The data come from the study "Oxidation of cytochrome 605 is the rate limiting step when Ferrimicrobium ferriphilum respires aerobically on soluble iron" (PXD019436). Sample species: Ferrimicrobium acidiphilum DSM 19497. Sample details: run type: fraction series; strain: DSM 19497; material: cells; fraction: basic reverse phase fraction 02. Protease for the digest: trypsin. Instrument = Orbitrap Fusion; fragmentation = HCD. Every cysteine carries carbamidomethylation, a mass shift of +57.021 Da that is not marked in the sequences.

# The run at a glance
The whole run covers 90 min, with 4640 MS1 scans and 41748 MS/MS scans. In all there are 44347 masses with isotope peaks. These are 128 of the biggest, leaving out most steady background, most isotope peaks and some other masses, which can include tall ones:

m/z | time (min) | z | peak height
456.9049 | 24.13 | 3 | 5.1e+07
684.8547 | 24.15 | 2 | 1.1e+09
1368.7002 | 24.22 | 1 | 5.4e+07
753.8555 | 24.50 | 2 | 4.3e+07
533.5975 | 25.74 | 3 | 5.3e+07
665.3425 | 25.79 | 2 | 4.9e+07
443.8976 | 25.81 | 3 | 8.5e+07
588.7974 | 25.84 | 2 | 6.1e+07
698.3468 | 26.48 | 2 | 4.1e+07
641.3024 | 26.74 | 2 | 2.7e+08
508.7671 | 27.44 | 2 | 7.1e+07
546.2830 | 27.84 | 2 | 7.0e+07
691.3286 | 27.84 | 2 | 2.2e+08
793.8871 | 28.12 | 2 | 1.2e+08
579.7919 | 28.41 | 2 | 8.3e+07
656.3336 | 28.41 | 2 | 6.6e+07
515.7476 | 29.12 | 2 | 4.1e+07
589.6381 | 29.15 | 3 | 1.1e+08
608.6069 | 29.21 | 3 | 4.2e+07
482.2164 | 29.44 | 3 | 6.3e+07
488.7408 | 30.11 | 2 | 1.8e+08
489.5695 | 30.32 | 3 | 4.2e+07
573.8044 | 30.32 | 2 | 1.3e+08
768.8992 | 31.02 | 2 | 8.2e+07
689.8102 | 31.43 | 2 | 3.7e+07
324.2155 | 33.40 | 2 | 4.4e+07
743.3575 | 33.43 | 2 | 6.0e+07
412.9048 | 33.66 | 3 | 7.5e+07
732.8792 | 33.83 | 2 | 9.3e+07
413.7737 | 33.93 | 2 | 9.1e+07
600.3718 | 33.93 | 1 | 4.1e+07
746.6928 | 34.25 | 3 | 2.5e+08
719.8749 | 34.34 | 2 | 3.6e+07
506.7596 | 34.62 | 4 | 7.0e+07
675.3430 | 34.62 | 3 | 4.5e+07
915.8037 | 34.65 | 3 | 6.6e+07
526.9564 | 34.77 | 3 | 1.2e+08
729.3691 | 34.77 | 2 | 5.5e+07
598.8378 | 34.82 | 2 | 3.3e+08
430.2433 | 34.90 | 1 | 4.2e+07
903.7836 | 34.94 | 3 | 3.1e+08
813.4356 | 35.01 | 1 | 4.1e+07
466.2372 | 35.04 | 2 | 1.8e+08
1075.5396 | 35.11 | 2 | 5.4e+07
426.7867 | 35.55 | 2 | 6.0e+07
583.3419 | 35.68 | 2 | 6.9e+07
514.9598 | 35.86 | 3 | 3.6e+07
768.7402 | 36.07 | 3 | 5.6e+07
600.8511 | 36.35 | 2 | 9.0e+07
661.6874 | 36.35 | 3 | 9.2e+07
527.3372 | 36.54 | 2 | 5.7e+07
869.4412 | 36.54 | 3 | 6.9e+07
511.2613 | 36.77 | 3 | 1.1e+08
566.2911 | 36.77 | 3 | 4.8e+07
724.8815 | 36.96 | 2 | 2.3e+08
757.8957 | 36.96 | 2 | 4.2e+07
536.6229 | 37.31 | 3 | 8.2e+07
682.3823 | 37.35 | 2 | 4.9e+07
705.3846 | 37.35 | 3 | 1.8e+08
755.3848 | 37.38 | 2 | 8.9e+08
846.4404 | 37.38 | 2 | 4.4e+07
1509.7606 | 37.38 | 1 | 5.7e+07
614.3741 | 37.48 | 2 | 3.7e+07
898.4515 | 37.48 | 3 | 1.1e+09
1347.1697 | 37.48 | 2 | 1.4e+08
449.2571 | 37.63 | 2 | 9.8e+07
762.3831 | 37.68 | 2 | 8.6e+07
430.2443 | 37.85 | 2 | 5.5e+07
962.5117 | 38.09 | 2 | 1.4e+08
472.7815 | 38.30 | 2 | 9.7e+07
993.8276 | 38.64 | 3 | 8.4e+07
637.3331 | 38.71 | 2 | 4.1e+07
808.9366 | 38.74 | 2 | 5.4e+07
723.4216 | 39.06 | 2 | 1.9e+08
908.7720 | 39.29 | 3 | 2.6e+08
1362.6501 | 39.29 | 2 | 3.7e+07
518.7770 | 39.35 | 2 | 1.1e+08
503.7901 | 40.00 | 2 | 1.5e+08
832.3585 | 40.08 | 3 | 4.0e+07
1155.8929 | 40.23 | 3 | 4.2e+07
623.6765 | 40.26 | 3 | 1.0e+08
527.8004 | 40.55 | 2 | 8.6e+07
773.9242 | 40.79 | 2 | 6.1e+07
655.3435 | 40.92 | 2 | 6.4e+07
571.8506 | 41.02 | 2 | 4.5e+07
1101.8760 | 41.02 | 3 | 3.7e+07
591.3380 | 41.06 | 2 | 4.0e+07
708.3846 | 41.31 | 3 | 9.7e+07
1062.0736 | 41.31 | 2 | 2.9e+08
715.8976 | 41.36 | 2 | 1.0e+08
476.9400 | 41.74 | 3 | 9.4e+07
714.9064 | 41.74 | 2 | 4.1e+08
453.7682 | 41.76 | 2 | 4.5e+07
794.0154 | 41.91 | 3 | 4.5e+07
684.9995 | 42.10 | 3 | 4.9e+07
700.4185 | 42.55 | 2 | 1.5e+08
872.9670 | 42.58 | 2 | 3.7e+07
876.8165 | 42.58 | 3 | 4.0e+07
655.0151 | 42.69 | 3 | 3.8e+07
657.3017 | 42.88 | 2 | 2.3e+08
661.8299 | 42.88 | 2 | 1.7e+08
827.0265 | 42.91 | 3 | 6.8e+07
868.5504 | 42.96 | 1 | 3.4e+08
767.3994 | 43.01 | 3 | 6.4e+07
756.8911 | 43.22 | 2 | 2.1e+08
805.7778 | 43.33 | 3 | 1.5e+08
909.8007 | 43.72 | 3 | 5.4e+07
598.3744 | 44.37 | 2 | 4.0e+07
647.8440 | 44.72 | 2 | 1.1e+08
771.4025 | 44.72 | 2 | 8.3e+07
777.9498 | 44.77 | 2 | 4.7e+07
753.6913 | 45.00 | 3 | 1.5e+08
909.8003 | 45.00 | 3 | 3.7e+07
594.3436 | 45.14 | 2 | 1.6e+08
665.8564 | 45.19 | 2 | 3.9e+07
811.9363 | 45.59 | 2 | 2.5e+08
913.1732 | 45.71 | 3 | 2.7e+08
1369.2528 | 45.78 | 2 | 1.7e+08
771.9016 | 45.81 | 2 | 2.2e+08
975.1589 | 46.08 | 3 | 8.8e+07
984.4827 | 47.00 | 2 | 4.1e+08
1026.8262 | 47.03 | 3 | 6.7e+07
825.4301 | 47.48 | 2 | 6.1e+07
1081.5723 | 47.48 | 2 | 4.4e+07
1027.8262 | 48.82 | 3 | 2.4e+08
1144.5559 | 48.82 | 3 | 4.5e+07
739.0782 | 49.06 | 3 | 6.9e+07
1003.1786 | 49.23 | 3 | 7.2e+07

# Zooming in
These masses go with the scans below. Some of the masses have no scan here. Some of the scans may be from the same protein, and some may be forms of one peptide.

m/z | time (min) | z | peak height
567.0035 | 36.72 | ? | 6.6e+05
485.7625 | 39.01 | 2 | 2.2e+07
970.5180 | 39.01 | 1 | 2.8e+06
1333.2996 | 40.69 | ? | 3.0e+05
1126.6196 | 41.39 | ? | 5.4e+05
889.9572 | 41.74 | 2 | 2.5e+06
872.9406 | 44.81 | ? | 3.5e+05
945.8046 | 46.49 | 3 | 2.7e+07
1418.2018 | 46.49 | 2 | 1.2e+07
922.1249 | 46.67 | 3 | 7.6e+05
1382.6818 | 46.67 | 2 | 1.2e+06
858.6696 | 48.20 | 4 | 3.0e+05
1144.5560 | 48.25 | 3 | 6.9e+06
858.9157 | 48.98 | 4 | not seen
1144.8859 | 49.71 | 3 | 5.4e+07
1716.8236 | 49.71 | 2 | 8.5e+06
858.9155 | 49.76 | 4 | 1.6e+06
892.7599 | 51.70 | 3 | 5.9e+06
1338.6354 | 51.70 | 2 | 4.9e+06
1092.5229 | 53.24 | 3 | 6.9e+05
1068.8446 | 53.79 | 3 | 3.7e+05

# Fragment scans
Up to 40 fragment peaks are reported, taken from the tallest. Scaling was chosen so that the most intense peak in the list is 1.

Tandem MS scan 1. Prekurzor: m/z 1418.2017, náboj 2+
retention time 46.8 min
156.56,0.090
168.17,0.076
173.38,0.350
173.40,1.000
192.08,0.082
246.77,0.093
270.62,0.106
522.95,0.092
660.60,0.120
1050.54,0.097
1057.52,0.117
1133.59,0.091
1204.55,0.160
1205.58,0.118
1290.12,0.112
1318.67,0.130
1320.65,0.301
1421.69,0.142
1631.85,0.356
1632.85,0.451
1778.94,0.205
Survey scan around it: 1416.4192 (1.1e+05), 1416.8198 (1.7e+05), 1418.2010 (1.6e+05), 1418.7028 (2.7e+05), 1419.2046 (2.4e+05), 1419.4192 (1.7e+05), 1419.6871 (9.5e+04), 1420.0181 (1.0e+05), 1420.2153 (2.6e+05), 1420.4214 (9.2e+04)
Match: AEGPGASPNYIFPLTPSTNFSVDNLAR
Probability: 60%
From: Periplasmic oligopeptide-binding protein (oppA, A0A0D8FXN5), if the peptide is right
Peak annotations: b11 = 1057.52 | y20 2+ = 1133.59 | b12 = 1204.55 | y11-H2O = 1205.58 | y12 = 1320.65 | y13 = 1421.69 | y15 = 1631.85 | y15 iso1 = 1632.85 | y16 = 1778.94

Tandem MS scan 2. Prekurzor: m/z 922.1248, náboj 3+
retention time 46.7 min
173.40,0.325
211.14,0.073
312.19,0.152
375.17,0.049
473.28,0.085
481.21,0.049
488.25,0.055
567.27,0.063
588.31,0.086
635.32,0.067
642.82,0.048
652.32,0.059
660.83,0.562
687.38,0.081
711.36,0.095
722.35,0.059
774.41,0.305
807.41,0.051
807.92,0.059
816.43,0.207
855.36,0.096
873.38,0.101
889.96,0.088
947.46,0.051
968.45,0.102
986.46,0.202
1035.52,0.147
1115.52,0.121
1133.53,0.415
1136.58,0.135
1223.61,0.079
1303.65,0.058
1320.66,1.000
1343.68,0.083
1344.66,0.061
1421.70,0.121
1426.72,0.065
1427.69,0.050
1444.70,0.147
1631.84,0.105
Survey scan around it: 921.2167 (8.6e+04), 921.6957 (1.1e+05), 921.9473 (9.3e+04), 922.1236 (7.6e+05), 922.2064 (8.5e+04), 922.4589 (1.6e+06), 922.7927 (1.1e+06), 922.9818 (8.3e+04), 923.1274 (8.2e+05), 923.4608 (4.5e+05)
Match: EGPGASPNYIFPLTPSTNFSVDNLAR
Probability: 90%
From: Periplasmic oligopeptide-binding protein (oppA, A0A0D8FXN5)
Peak annotations: int(PL) = 211.14 | int(PLT) = 312.19 | int(PNY) = 375.17 | y4 = 473.28 | b6-H2O = 481.21 | int(PNYI) = 488.25 | y5 = 588.31 | int(PNYIF) = 635.32 | y12-NH3 2+ = 652.32 | y12 2+ = 660.83 | y6 = 687.38 | y13 2+ = 711.36 | y7 = 774.41 | y15-H2O 2+ = 807.41 | y15-NH3 2+ = 807.92 | y15 2+ = 816.43 | b9-H2O = 855.36 | b9 = 873.38 | y16 2+ = 889.96 | b10-H2O = 968.45 | b10 = 986.46 | y9 = 1035.52 | b11-H2O = 1115.52 | b11 = 1133.53 | y10 = 1136.58 | y11 = 1223.61 | y12-NH3 = 1303.65 | y12 = 1320.66 | b13 = 1343.68 | y13 = 1421.70 | b14-H2O = 1426.72 | b14-NH3 = 1427.69 | b14 = 1444.70 | y15 = 1631.84

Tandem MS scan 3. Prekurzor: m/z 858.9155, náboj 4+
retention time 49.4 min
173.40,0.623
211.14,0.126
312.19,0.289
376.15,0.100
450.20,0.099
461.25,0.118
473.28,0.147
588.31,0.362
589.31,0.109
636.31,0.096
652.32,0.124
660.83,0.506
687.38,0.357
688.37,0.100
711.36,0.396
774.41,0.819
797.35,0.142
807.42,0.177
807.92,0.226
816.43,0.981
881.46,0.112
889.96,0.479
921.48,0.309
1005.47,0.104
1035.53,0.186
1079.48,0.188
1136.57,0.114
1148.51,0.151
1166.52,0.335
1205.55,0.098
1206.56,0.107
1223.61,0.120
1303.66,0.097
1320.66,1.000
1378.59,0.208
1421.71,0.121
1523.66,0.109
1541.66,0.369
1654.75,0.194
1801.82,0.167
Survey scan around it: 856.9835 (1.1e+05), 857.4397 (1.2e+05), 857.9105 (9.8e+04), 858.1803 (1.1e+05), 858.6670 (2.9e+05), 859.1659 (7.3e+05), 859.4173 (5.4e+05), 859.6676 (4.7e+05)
Compared with scan 2, the neutral mass is about 668.28 Da heavier. Shared peaks include scan 2's y10, y11, y12, y12 2+, y13, y13 2+, y15 2+ and y16 2+. Shifted by that mass: that scan's b9 to 1541.66 (b16 here), b10 to 1654.75 (b17 here), b11 to 1801.82 (b18 here).
Match: GGTAYFAEGPGASPN[Deamidated]YIFPLTPSTNFSVDNLAR
Probability: 95%
From: Periplasmic oligopeptide-binding protein (oppA, A0A0D8FXN5)
Peak annotations: int(PL) = 211.14 | int(PLT) = 312.19 | int(PN[Deamidated]Y) = 376.15 | b5 = 450.20 | y8 2+ = 461.25 | y4 = 473.28 | y5 = 588.31 | int(PN[Deamidated]YIF) = 636.31 | y12-NH3 2+ = 652.32 | y12 2+ = 660.83 | y6 = 687.38 | y13 2+ = 711.36 | y7 = 774.41 | b8 = 797.35 | y15-H2O 2+ = 807.42 | y15-NH3 2+ = 807.92 | y15 2+ = 816.43 | y16-NH3 2+ = 881.46 | y16 2+ = 889.96 | y8 = 921.48 | y9 = 1035.53 | b12 = 1079.48 | y10 = 1136.57 | b13-H2O = 1148.51 | b13 = 1166.52 | y11 = 1223.61 | y12 = 1320.66 | b15 = 1378.59 | y13 = 1421.71 | b16-H2O = 1523.66 | b16 = 1541.66 | b17 = 1654.75 | b18 = 1801.82

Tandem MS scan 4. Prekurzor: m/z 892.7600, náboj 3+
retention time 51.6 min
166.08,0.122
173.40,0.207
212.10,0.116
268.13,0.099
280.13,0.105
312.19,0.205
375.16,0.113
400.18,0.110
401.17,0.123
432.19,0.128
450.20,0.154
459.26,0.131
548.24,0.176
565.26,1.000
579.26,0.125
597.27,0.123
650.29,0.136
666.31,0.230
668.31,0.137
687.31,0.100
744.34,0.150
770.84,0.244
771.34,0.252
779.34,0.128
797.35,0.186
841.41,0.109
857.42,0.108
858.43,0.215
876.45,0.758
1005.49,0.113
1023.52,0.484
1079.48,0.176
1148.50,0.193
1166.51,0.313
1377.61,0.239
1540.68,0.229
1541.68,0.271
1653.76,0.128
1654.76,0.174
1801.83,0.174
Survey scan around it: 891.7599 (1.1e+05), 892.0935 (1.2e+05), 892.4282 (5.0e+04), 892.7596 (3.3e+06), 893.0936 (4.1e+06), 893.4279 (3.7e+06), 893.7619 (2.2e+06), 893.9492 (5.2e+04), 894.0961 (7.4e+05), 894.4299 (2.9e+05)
Compared with scan 3, the neutral mass is about 756.37 Da lighter. Shared peaks include scan 3's b5, b8, b12 and b13.
Match: GGTAYFAEGPGASPNYIFPLTPSTNF
Probability: 99%
From: Periplasmic oligopeptide-binding protein (oppA, A0A0D8FXN5)
Peak annotations: y1 = 166.08 | int(PN) = 212.10 | y2 = 280.13 | int(PLT) = 312.19 | int(PNY) = 375.16 | int(PSTN) = 400.18 | b5-H2O = 432.19 | b5 = 450.20 | int(FPLT) = 459.26 | y5-NH3 = 548.24 | y5 = 565.26 | b6-H2O = 579.26 | b6 = 597.27 | b7-H2O = 650.29 | y6 = 666.31 | b7 = 668.31 | b8-H2O = 779.34 | b8 = 797.35 | y8-H2O = 858.43 | y8 = 876.45 | y9 = 1023.52 | b12 = 1079.48 | b13-H2O = 1148.50 | b13 = 1166.51 | b15 = 1377.61 | b16 = 1540.68 | b16 iso1 = 1541.68 | b17 = 1653.76 | b17 iso1 = 1654.76

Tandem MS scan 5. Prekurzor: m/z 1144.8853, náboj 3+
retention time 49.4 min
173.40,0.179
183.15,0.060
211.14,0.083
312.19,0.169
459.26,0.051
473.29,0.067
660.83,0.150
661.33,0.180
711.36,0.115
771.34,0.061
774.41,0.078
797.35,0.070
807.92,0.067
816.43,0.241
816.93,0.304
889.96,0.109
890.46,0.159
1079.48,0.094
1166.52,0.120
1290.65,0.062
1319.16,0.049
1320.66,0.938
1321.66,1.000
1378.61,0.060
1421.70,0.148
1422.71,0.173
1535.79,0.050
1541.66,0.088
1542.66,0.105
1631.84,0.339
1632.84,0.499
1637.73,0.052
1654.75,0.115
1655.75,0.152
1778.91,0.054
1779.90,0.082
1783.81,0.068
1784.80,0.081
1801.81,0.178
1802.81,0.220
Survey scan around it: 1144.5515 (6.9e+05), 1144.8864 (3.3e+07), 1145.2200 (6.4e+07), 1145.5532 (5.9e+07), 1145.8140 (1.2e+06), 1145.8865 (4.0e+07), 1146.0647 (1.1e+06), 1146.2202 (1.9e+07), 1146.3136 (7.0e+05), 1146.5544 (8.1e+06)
Same neutral mass as scan 3, in a different charge state and at about the same time. The peaks in common include scan 3's y4, y7, y12, y12 2+, y13, y13 2+, y15 2+ and y16 2+.
Match: GGTAYFAEGPGASPN[Deamidated]YIFPLTPSTNFSVDNLAR
Probability: 85%
From: Periplasmic oligopeptide-binding protein (oppA, A0A0D8FXN5)
Peak annotations: int(PL-CO) = 183.15 | int(PL) = 211.14 | int(PLT) = 312.19 | int(FPLT) = 459.26 | y4 = 473.29 | y12 2+ = 660.83 | y12 2+ iso1 = 661.33 | y13 2+ = 711.36 | y7 = 774.41 | b8 = 797.35 | y15 2+ = 816.43 | y15 2+ iso1 = 816.93 | y16 2+ = 889.96 | y16 2+ iso1 = 890.46 | b12 = 1079.48 | b13 = 1166.52 | y12 = 1320.66 | y12 iso1 = 1321.66 | b15 = 1378.61 | y13 = 1421.70 | y13 iso1 = 1422.71 | b16 = 1541.66 | b16 iso1 = 1542.66 | y15 = 1631.84 | y15 iso1 = 1632.84 | b17-NH3 = 1637.73 | b17 = 1654.75 | b17 iso1 = 1655.75 | y16 = 1778.91 | y16 iso1 = 1779.90 | b18-H2O = 1783.81 | b18-NH3 = 1784.80 | b18 = 1801.81 | b18 iso1 = 1802.81

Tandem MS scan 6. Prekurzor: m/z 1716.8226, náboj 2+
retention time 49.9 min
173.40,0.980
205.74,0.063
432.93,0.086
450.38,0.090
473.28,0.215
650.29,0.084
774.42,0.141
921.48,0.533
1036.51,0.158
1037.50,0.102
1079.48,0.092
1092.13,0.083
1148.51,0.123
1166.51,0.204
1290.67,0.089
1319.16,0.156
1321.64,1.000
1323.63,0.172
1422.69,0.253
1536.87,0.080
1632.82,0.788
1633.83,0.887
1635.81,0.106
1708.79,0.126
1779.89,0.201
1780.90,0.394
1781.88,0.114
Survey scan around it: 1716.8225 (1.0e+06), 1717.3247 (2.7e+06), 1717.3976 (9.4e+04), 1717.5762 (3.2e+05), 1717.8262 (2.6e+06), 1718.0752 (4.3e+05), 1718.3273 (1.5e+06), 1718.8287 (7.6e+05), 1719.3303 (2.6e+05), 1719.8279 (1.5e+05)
Same neutral mass as scan 3, at another charge. A modification may sit on another residue here, which would move the fragments between the two sites. Recurring here: that scan's b12, b13, y4, y7 and y8.
Match: GGTAYFAEGPGASPNYIFPLTPSTN[Deamidated]FSVDNLAR
Probability: 90%
From: Periplasmic oligopeptide-binding protein (oppA, A0A0D8FXN5)
Peak annotations: y4 = 473.28 | b7-H2O = 650.29 | y7 = 774.42 | y8 = 921.48 | y9 = 1036.51 | b12 = 1079.48 | b13-H2O = 1148.51 | b13 = 1166.51 | y12 = 1321.64 | y13 = 1422.69 | y15 = 1632.82 | y15 iso1 = 1633.83 | y16 = 1779.89 | y16 iso1 = 1780.90

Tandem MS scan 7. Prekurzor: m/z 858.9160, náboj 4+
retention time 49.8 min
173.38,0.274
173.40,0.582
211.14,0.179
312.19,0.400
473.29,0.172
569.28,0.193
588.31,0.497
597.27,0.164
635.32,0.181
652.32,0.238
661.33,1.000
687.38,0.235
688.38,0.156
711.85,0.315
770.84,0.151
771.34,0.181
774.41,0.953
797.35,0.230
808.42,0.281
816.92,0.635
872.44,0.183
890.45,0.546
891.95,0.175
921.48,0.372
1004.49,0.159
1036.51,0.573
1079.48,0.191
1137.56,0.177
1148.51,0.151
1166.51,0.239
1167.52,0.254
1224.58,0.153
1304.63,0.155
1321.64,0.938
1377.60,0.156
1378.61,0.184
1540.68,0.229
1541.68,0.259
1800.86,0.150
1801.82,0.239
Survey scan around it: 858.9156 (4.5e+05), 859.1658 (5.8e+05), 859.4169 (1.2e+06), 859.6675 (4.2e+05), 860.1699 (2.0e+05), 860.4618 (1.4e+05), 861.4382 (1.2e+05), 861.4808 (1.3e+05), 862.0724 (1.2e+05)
Same neutral mass as scan 5, at another charge and at about the same time. A modification may sit on another residue here, which would move the fragments between the two sites. Recurring here: scan 5's b8, b12, b13, y4 and y7.
Match: GGTAYFAEGPGASPNYIFPLTPSTN[Deamidated]FSVDNLAR
Probability: 99%
From: Periplasmic oligopeptide-binding protein (oppA, A0A0D8FXN5)
Peak annotations: int(PL) = 211.14 | int(PLT) = 312.19 | y4 = 473.29 | y10 2+ = 569.28 | y5 = 588.31 | b6 = 597.27 | int(PNYIF) = 635.32 | y12-H2O 2+ = 652.32 | y12 2+ = 661.33 | y6 = 687.38 | y13 2+ = 711.85 | y7 = 774.41 | b8 = 797.35 | y15 2+ = 816.92 | y16 2+ = 890.45 | y8 = 921.48 | y9 = 1036.51 | b12 = 1079.48 | y10 = 1137.56 | b13-H2O = 1148.51 | b13 = 1166.51 | b13 iso1 = 1167.52 | y11 = 1224.58 | y12 = 1321.64 | b15 = 1377.60 | b15 iso1 = 1378.61 | b16 = 1540.68 | b16 iso1 = 1541.68

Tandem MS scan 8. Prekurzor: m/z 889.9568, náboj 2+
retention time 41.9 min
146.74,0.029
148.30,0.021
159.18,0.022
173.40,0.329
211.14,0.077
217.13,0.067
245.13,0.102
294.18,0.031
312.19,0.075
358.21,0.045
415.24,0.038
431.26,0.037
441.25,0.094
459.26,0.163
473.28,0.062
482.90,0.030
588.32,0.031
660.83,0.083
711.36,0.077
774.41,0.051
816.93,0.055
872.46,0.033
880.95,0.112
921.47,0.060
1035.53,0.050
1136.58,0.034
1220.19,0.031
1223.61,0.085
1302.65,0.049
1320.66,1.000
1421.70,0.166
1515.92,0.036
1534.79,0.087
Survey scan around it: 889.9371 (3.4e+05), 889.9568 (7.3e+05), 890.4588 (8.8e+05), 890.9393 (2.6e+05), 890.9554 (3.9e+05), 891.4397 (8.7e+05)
Against scan 2, this peptide measures about 985.45 Da lighter. Recurring here: scan 2's y7, y9, y10, y11, y12, y12 2+, y13 and y13 2+. Shifted by that mass: scan 2's b14 to 459.26 (b4 here).
Match: FPLTPSTNFSVDNLAR
Probability: 99%
From: Periplasmic oligopeptide-binding protein (oppA, A0A0D8FXN5)
Peak annotations: int(PL) = 211.14 | a2 = 217.13 | b2 = 245.13 | int(PLT-H2O) = 294.18 | int(PLT) = 312.19 | b3 = 358.21 | a4 = 431.26 | b4-H2O = 441.25 | b4 = 459.26 | y4 = 473.28 | y5 = 588.32 | y12 2+ = 660.83 | y13 2+ = 711.36 | y7 = 774.41 | prec-H2O 2+ = 880.95 | y8 = 921.47 | y9 = 1035.53 | y10 = 1136.58 | y11 = 1223.61 | y12-H2O = 1302.65 | y12 = 1320.66 | y13 = 1421.70 | y14 = 1534.79

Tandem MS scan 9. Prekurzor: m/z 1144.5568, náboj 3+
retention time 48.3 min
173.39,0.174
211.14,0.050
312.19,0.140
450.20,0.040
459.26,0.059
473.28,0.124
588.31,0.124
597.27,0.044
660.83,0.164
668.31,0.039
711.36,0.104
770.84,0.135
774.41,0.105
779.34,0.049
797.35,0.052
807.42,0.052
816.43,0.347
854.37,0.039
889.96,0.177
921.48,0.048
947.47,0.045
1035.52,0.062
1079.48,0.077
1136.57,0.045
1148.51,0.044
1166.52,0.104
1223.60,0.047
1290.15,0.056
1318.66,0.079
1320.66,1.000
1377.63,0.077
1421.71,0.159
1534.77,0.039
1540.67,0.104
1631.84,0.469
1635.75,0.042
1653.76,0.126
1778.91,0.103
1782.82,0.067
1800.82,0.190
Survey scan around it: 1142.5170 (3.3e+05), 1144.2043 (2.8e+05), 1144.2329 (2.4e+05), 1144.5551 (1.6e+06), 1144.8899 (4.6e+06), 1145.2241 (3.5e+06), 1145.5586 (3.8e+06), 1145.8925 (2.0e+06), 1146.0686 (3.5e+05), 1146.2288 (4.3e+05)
Relative to scan 6, this peptide measures about 0.98 Da lighter. The peaks in common include scan 6's b12, b13, y4, y7 and y8. Shifted by that mass: that scan's y9 to 1035.52, y12 to 1320.66, y13 to 1421.71, y15 to 1631.84, y16 to 1778.91.
Match: GGTAYFAEGPGASPNYIFPLTPSTNFSVDNLAR
Probability: 99%
From: Periplasmic oligopeptide-binding protein (oppA, A0A0D8FXN5)
Peak annotations: int(PL) = 211.14 | int(PLT) = 312.19 | b5 = 450.20 | int(FPLT) = 459.26 | y4 = 473.28 | y5 = 588.31 | b6 = 597.27 | y12 2+ = 660.83 | b7 = 668.31 | y13 2+ = 711.36 | y7 = 774.41 | b8-H2O = 779.34 | b8 = 797.35 | y15-H2O 2+ = 807.42 | y15 2+ = 816.43 | b9 = 854.37 | y16 2+ = 889.96 | y8 = 921.48 | y9 = 1035.52 | b12 = 1079.48 | y10 = 1136.57 | b13-H2O = 1148.51 | b13 = 1166.52 | y11 = 1223.60 | y12 = 1320.66 | y13 = 1421.71 | b16 = 1540.67 | y15 = 1631.84 | b17-H2O = 1635.75 | b17 = 1653.76 | y16 = 1778.91 | b18-H2O = 1782.82 | b18 = 1800.82

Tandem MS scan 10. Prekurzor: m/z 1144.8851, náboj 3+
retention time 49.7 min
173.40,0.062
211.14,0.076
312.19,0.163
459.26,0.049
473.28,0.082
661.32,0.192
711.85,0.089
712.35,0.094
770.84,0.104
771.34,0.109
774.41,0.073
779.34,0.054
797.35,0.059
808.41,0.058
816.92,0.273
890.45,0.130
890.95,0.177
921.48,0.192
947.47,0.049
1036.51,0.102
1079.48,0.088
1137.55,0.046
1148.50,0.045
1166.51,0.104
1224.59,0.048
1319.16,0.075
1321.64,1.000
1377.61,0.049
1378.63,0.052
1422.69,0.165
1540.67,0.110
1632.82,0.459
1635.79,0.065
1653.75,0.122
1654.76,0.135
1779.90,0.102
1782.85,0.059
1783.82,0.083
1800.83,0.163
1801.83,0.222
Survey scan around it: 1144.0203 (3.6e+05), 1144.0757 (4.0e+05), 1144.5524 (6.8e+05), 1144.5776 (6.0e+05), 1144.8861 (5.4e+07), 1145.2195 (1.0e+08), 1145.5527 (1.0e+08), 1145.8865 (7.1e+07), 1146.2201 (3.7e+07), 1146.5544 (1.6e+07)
The same neutral mass as scan 3, at another charge and at about the same time. A modification may sit on another residue here, which would move the fragments between the two sites. Shared peaks include scan 3's b8, b12, b13, y4, y7 and y8.
Match: GGTAYFAEGPGASPNYIFPLTPSTN[Deamidated]FSVDNLAR
Probability: 90%
From: Periplasmic oligopeptide-binding protein (oppA, A0A0D8FXN5)
Peak annotations: int(PL) = 211.14 | int(PLT) = 312.19 | int(FPLT) = 459.26 | y4 = 473.28 | y12 2+ = 661.32 | y13 2+ = 711.85 | y13 2+ iso1 = 712.35 | y7 = 774.41 | b8-H2O = 779.34 | b8 = 797.35 | y15 2+ = 816.92 | y16 2+ = 890.45 | y16 2+ iso1 = 890.95 | y8 = 921.48 | y9 = 1036.51 | b12 = 1079.48 | y10 = 1137.55 | b13-H2O = 1148.50 | b13 = 1166.51 | y11 = 1224.59 | y12 = 1321.64 | b15 = 1377.61 | b15 iso1 = 1378.63 | y13 = 1422.69 | b16 = 1540.67 | y15 = 1632.82 | b17 = 1653.75 | b17 iso1 = 1654.76 | y16 = 1779.90 | b18 = 1800.83 | b18 iso1 = 1801.83

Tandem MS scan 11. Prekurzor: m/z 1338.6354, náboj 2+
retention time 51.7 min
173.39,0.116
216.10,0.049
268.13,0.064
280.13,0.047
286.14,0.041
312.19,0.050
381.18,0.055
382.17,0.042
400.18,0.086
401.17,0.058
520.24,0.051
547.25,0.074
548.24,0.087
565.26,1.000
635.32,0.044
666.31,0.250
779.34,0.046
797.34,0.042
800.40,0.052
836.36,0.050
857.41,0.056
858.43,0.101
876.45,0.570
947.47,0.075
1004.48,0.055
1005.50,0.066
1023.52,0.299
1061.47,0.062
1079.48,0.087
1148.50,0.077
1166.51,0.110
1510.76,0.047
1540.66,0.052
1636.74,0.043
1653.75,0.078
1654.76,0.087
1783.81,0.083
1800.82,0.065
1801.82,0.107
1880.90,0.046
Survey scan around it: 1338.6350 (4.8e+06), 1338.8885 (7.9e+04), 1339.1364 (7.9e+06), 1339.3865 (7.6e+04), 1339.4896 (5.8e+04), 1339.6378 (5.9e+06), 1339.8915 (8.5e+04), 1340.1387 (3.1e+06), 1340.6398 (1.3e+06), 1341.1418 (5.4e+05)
Same neutral mass as scan 4, in a different charge state and at about the same time. The peaks in common include that scan's b13, b16, b17, y2, y5, y6, y8 and y9.
Match: GGTAYFAEGPGASPNYIFPLTPSTNF
Probability: 90%
From: Periplasmic oligopeptide-binding protein (oppA, A0A0D8FXN5)
Peak annotations: b3 = 216.10 | int(TPS-H2O) = 268.13 | y2 = 280.13 | int(TPS) = 286.14 | int(PLT) = 312.19 | y3 = 381.18 | int(AYF) = 382.17 | int(PSTN) = 400.18 | y5-H2O = 547.25 | y5-NH3 = 548.24 | y5 = 565.26 | int(PNYIF) = 635.32 | y6 = 666.31 | b8-H2O = 779.34 | b8 = 797.34 | b9-H2O = 836.36 | y8-H2O = 858.43 | y8 = 876.45 | y9-H2O = 1005.50 | y9 = 1023.52 | b12-H2O = 1061.47 | b12 = 1079.48 | b13-H2O = 1148.50 | b13 = 1166.51 | y13 = 1510.76 | b16 = 1540.66 | b17-NH3 = 1636.74 | b17 = 1653.75 | b17 iso1 = 1654.76 | b18 = 1800.82 | b18 iso1 = 1801.82

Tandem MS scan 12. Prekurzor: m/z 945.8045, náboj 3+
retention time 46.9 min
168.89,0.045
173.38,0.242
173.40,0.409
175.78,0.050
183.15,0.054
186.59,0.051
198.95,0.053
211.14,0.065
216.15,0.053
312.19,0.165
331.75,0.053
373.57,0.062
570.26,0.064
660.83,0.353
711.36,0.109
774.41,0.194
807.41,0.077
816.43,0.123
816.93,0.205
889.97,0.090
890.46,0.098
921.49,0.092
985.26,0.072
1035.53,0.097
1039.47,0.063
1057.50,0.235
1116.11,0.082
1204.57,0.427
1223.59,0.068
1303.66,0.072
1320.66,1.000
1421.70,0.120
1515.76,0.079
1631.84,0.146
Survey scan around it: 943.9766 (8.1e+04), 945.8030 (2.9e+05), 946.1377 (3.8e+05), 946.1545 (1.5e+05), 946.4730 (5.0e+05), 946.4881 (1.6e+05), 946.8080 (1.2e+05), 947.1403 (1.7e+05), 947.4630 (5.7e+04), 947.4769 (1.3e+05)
Relative to scan 2, this peptide measures about 71.04 Da heavier. The peaks in common include that scan's y11, y12, y12 2+, y13, y13 2+, y15, y15 2+ and y16 2+. Moved by the same mass: scan 2's b10 to 1057.50 (b11 here), b11 to 1204.57 (b12 here), b14 to 1515.76 (b15 here).
Match: AEGPGASPNYIFPLTPSTNFSVDNLAR
Probability: 90%
From: Periplasmic oligopeptide-binding protein (oppA, A0A0D8FXN5)
Peak annotations: int(PL-CO) = 183.15 | int(PL) = 211.14 | int(PLT) = 312.19 | b7 = 570.26 | y12 2+ = 660.83 | y13 2+ = 711.36 | y7 = 774.41 | y15-H2O 2+ = 807.41 | y15 2+ = 816.43 | y15 2+ iso1 = 816.93 | y16 2+ = 889.97 | y8 = 921.49 | y9 = 1035.53 | b11 = 1057.50 | b12 = 1204.57 | y11 = 1223.59 | y12 = 1320.66 | y13 = 1421.70 | b15 = 1515.76 | y15 = 1631.84

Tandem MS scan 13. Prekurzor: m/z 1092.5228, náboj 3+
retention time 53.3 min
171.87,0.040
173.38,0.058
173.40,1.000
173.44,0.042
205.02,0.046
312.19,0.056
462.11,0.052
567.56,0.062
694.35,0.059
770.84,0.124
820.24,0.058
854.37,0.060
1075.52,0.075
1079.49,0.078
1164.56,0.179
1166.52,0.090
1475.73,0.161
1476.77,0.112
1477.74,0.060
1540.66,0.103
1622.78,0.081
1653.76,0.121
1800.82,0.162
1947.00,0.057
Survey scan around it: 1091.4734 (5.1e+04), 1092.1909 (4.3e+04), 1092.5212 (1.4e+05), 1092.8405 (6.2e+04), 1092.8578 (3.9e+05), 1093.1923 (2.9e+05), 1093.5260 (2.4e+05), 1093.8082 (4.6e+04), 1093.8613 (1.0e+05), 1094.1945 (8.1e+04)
Against scan 9, the neutral mass is about 156.10 Da lighter. Recurring here: scan 9's b9, b12, b13, b16, b17 and b18. Shifted by that mass: that scan's y12 to 1164.56 (y11 here), y15 to 1475.73 (y14 here), y16 to 1622.78 (y15 here).
Match: GGTAYFAEGPGASPNYIFPLTPSTNFSVDNLA
Probability: 60%
From: Periplasmic oligopeptide-binding protein (oppA, A0A0D8FXN5), if the peptide is right
Peak annotations: int(PLT) = 312.19 | b9 = 854.37 | b12 = 1079.49 | y11 = 1164.56 | b13 = 1166.52 | y14 = 1475.73 | b16 = 1540.66 | y15 = 1622.78 | b17 = 1653.76 | b18 = 1800.82

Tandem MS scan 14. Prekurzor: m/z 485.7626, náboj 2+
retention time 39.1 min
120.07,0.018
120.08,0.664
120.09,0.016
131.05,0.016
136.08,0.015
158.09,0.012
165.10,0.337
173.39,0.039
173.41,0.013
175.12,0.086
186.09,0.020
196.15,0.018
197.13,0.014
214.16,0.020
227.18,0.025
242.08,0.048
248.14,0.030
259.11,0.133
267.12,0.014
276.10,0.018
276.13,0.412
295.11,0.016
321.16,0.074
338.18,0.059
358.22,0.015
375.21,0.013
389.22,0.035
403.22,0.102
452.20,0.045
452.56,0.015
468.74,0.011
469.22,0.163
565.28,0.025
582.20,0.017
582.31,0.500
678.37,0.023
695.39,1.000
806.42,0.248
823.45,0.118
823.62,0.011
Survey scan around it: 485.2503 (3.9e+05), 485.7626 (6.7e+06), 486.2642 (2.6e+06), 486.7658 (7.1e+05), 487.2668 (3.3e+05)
Match: FQILMYR
Probability: 99%
From: Periplasmic oligopeptide-binding protein (oppA, A0A0D8FXN5)
Peak annotations: imm(F) = 120.08 | imm(Y) = 136.08 | y1-NH3 = 158.09 | y1 = 175.12 | int(IL) = 227.18 | a2 = 248.14 | b2-NH3 = 259.11 | int(MY-CO) = 267.12 | b2 = 276.13 | int(MY) = 295.11 | y2-NH3 = 321.16 | y2 = 338.18 | int(ILM) = 358.22 | b3 = 389.22 | y3-NH3 = 452.20 | y3 = 469.22 | y4-NH3 = 565.28 | y4 = 582.31 | y5-NH3 = 678.37 | y5 = 695.39 | y6-NH3 = 806.42 | y6 = 823.45

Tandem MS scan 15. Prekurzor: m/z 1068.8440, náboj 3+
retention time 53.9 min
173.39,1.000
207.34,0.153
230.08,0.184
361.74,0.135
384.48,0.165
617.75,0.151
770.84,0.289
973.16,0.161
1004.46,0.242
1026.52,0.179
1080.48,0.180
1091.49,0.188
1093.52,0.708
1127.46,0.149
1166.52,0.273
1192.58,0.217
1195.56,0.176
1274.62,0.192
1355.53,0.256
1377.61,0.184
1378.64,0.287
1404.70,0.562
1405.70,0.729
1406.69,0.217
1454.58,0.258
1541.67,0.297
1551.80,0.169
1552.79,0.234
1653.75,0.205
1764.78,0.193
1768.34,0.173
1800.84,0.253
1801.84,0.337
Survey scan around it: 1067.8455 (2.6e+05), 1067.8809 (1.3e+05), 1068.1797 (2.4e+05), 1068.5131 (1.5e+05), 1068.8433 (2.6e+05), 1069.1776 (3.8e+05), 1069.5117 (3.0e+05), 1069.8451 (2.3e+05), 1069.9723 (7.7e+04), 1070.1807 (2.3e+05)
Relative to scan 9, the neutral mass is about 227.14 Da lighter. Shared peaks include scan 9's b13, b17 and b18. Shifted by that mass: scan 9's y12 to 1093.52 (y10 here), y15 to 1404.70 (y13 here), y16 to 1551.80 (y14 here).
Match: GGTAYFAEGPGASPNYIFPLTPSTNFSVDNL
Probability: 60%
From: Periplasmic oligopeptide-binding protein (oppA, A0A0D8FXN5), if the peptide is right
Peak annotations: y10 = 1093.52 | b13 = 1166.52 | b15 = 1377.61 | y13 = 1404.70 | y13 iso1 = 1405.70 | y14 = 1551.80 | y14 iso1 = 1552.79 | b17 = 1653.75 | b18 = 1800.84 | b18 iso1 = 1801.84

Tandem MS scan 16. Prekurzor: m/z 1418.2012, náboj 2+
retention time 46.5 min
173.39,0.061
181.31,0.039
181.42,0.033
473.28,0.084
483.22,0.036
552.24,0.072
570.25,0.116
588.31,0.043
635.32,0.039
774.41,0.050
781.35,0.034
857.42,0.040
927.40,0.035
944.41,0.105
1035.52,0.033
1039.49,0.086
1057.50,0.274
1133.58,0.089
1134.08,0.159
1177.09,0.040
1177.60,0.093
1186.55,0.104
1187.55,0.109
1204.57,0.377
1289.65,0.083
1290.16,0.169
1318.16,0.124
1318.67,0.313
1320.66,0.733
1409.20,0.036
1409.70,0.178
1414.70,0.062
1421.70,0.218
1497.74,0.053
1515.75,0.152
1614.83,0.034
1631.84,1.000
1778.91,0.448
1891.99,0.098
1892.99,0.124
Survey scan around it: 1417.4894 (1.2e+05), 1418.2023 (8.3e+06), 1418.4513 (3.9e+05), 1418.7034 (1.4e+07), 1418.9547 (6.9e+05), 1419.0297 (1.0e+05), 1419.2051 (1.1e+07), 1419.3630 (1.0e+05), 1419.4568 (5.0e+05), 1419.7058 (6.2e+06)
Same neutral mass as scan 12, in a different charge state and at about the same time. Recurring here: scan 12's b11, b12, b15, y7, y9, y12, y13 and y15.
Match: AEGPGASPNYIFPLTPSTNFSVDNLAR
Probability: 99%
From: Periplasmic oligopeptide-binding protein (oppA, A0A0D8FXN5)
Peak annotations: y4 = 473.28 | b6 = 483.22 | b7-H2O = 552.24 | b7 = 570.25 | y5 = 588.31 | int(PNYIF) = 635.32 | y7 = 774.41 | b9 = 781.35 | b10 = 944.41 | y9 = 1035.52 | b11-H2O = 1039.49 | b11 = 1057.50 | y20 2+ = 1133.58 | y20 2+ iso1 = 1134.08 | y21 2+ = 1177.09 | y21 2+ iso1 = 1177.60 | b12-H2O = 1186.55 | b12-H2O iso1 = 1187.55 | b12 = 1204.57 | y24 2+ = 1289.65 | y24 2+ iso1 = 1290.16 | y25 2+ = 1318.16 | y25 2+ iso1 = 1318.67 | y12 = 1320.66 | prec-H2O 2+ = 1409.20 | prec-NH3 2+ = 1409.70 | b14 = 1414.70 | y13 = 1421.70 | b15-H2O = 1497.74 | b15 = 1515.75 | y15 = 1631.84 | y16 = 1778.91 | y17 = 1891.99 | y17 iso1 = 1892.99

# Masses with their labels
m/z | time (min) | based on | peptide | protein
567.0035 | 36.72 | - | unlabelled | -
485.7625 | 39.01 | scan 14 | FQILMYR | oppA
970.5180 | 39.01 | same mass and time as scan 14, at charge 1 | FQILMYR | oppA
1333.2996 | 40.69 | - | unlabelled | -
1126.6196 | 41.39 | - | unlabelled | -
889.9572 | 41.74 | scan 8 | FPLTPSTNFSVDNLAR | oppA
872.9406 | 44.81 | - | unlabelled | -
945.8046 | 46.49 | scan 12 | AEGPGASPNYIFPLTPSTNFSVDNLAR | oppA
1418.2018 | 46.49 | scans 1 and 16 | AEGPGASPNYIFPLTPSTNFSVDNLAR | oppA
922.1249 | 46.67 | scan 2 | EGPGASPNYIFPLTPSTNFSVDNLAR | oppA
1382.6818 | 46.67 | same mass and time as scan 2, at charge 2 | EGPGASPNYIFPLTPSTNFSVDNLAR | oppA
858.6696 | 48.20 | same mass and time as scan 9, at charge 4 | GGTAYFAEGPGASPNYIFPLTPSTNFSVDNLAR | oppA
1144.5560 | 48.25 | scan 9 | GGTAYFAEGPGASPNYIFPLTPSTNFSVDNLAR | oppA
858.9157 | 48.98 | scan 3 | GGTAYFAEGPGASPN[Deamidated]YIFPLTPSTNFSVDNLAR | oppA
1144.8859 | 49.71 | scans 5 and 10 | GGTAYFAEGPGASPNYIFPLTPSTN[Deamidated]FSVDNLAR | oppA
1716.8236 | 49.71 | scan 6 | GGTAYFAEGPGASPNYIFPLTPSTN[Deamidated]FSVDNLAR | oppA
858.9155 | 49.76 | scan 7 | GGTAYFAEGPGASPNYIFPLTPSTN[Deamidated]FSVDNLAR | oppA
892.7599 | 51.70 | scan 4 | GGTAYFAEGPGASPNYIFPLTPSTNF | oppA
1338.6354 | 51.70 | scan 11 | GGTAYFAEGPGASPNYIFPLTPSTNF | oppA
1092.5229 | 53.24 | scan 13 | GGTAYFAEGPGASPNYIFPLTPSTNFSVDNLA (uncertain) | oppA, if the peptide is right
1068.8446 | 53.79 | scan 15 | GGTAYFAEGPGASPNYIFPLTPSTNFSVDNL (uncertain) | oppA, if the peptide is right

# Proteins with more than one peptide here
- Scans 2, 3, 4, 5, 6, 7, 8, 9, 10, 11, 12, 14 and 16: 6 peptides of Periplasmic oligopeptide-binding protein (oppA, A0A0D8FXN5). These scans cover residues 56-95 of its 626 residues. Scans 1, 13 and 15 may belong here too.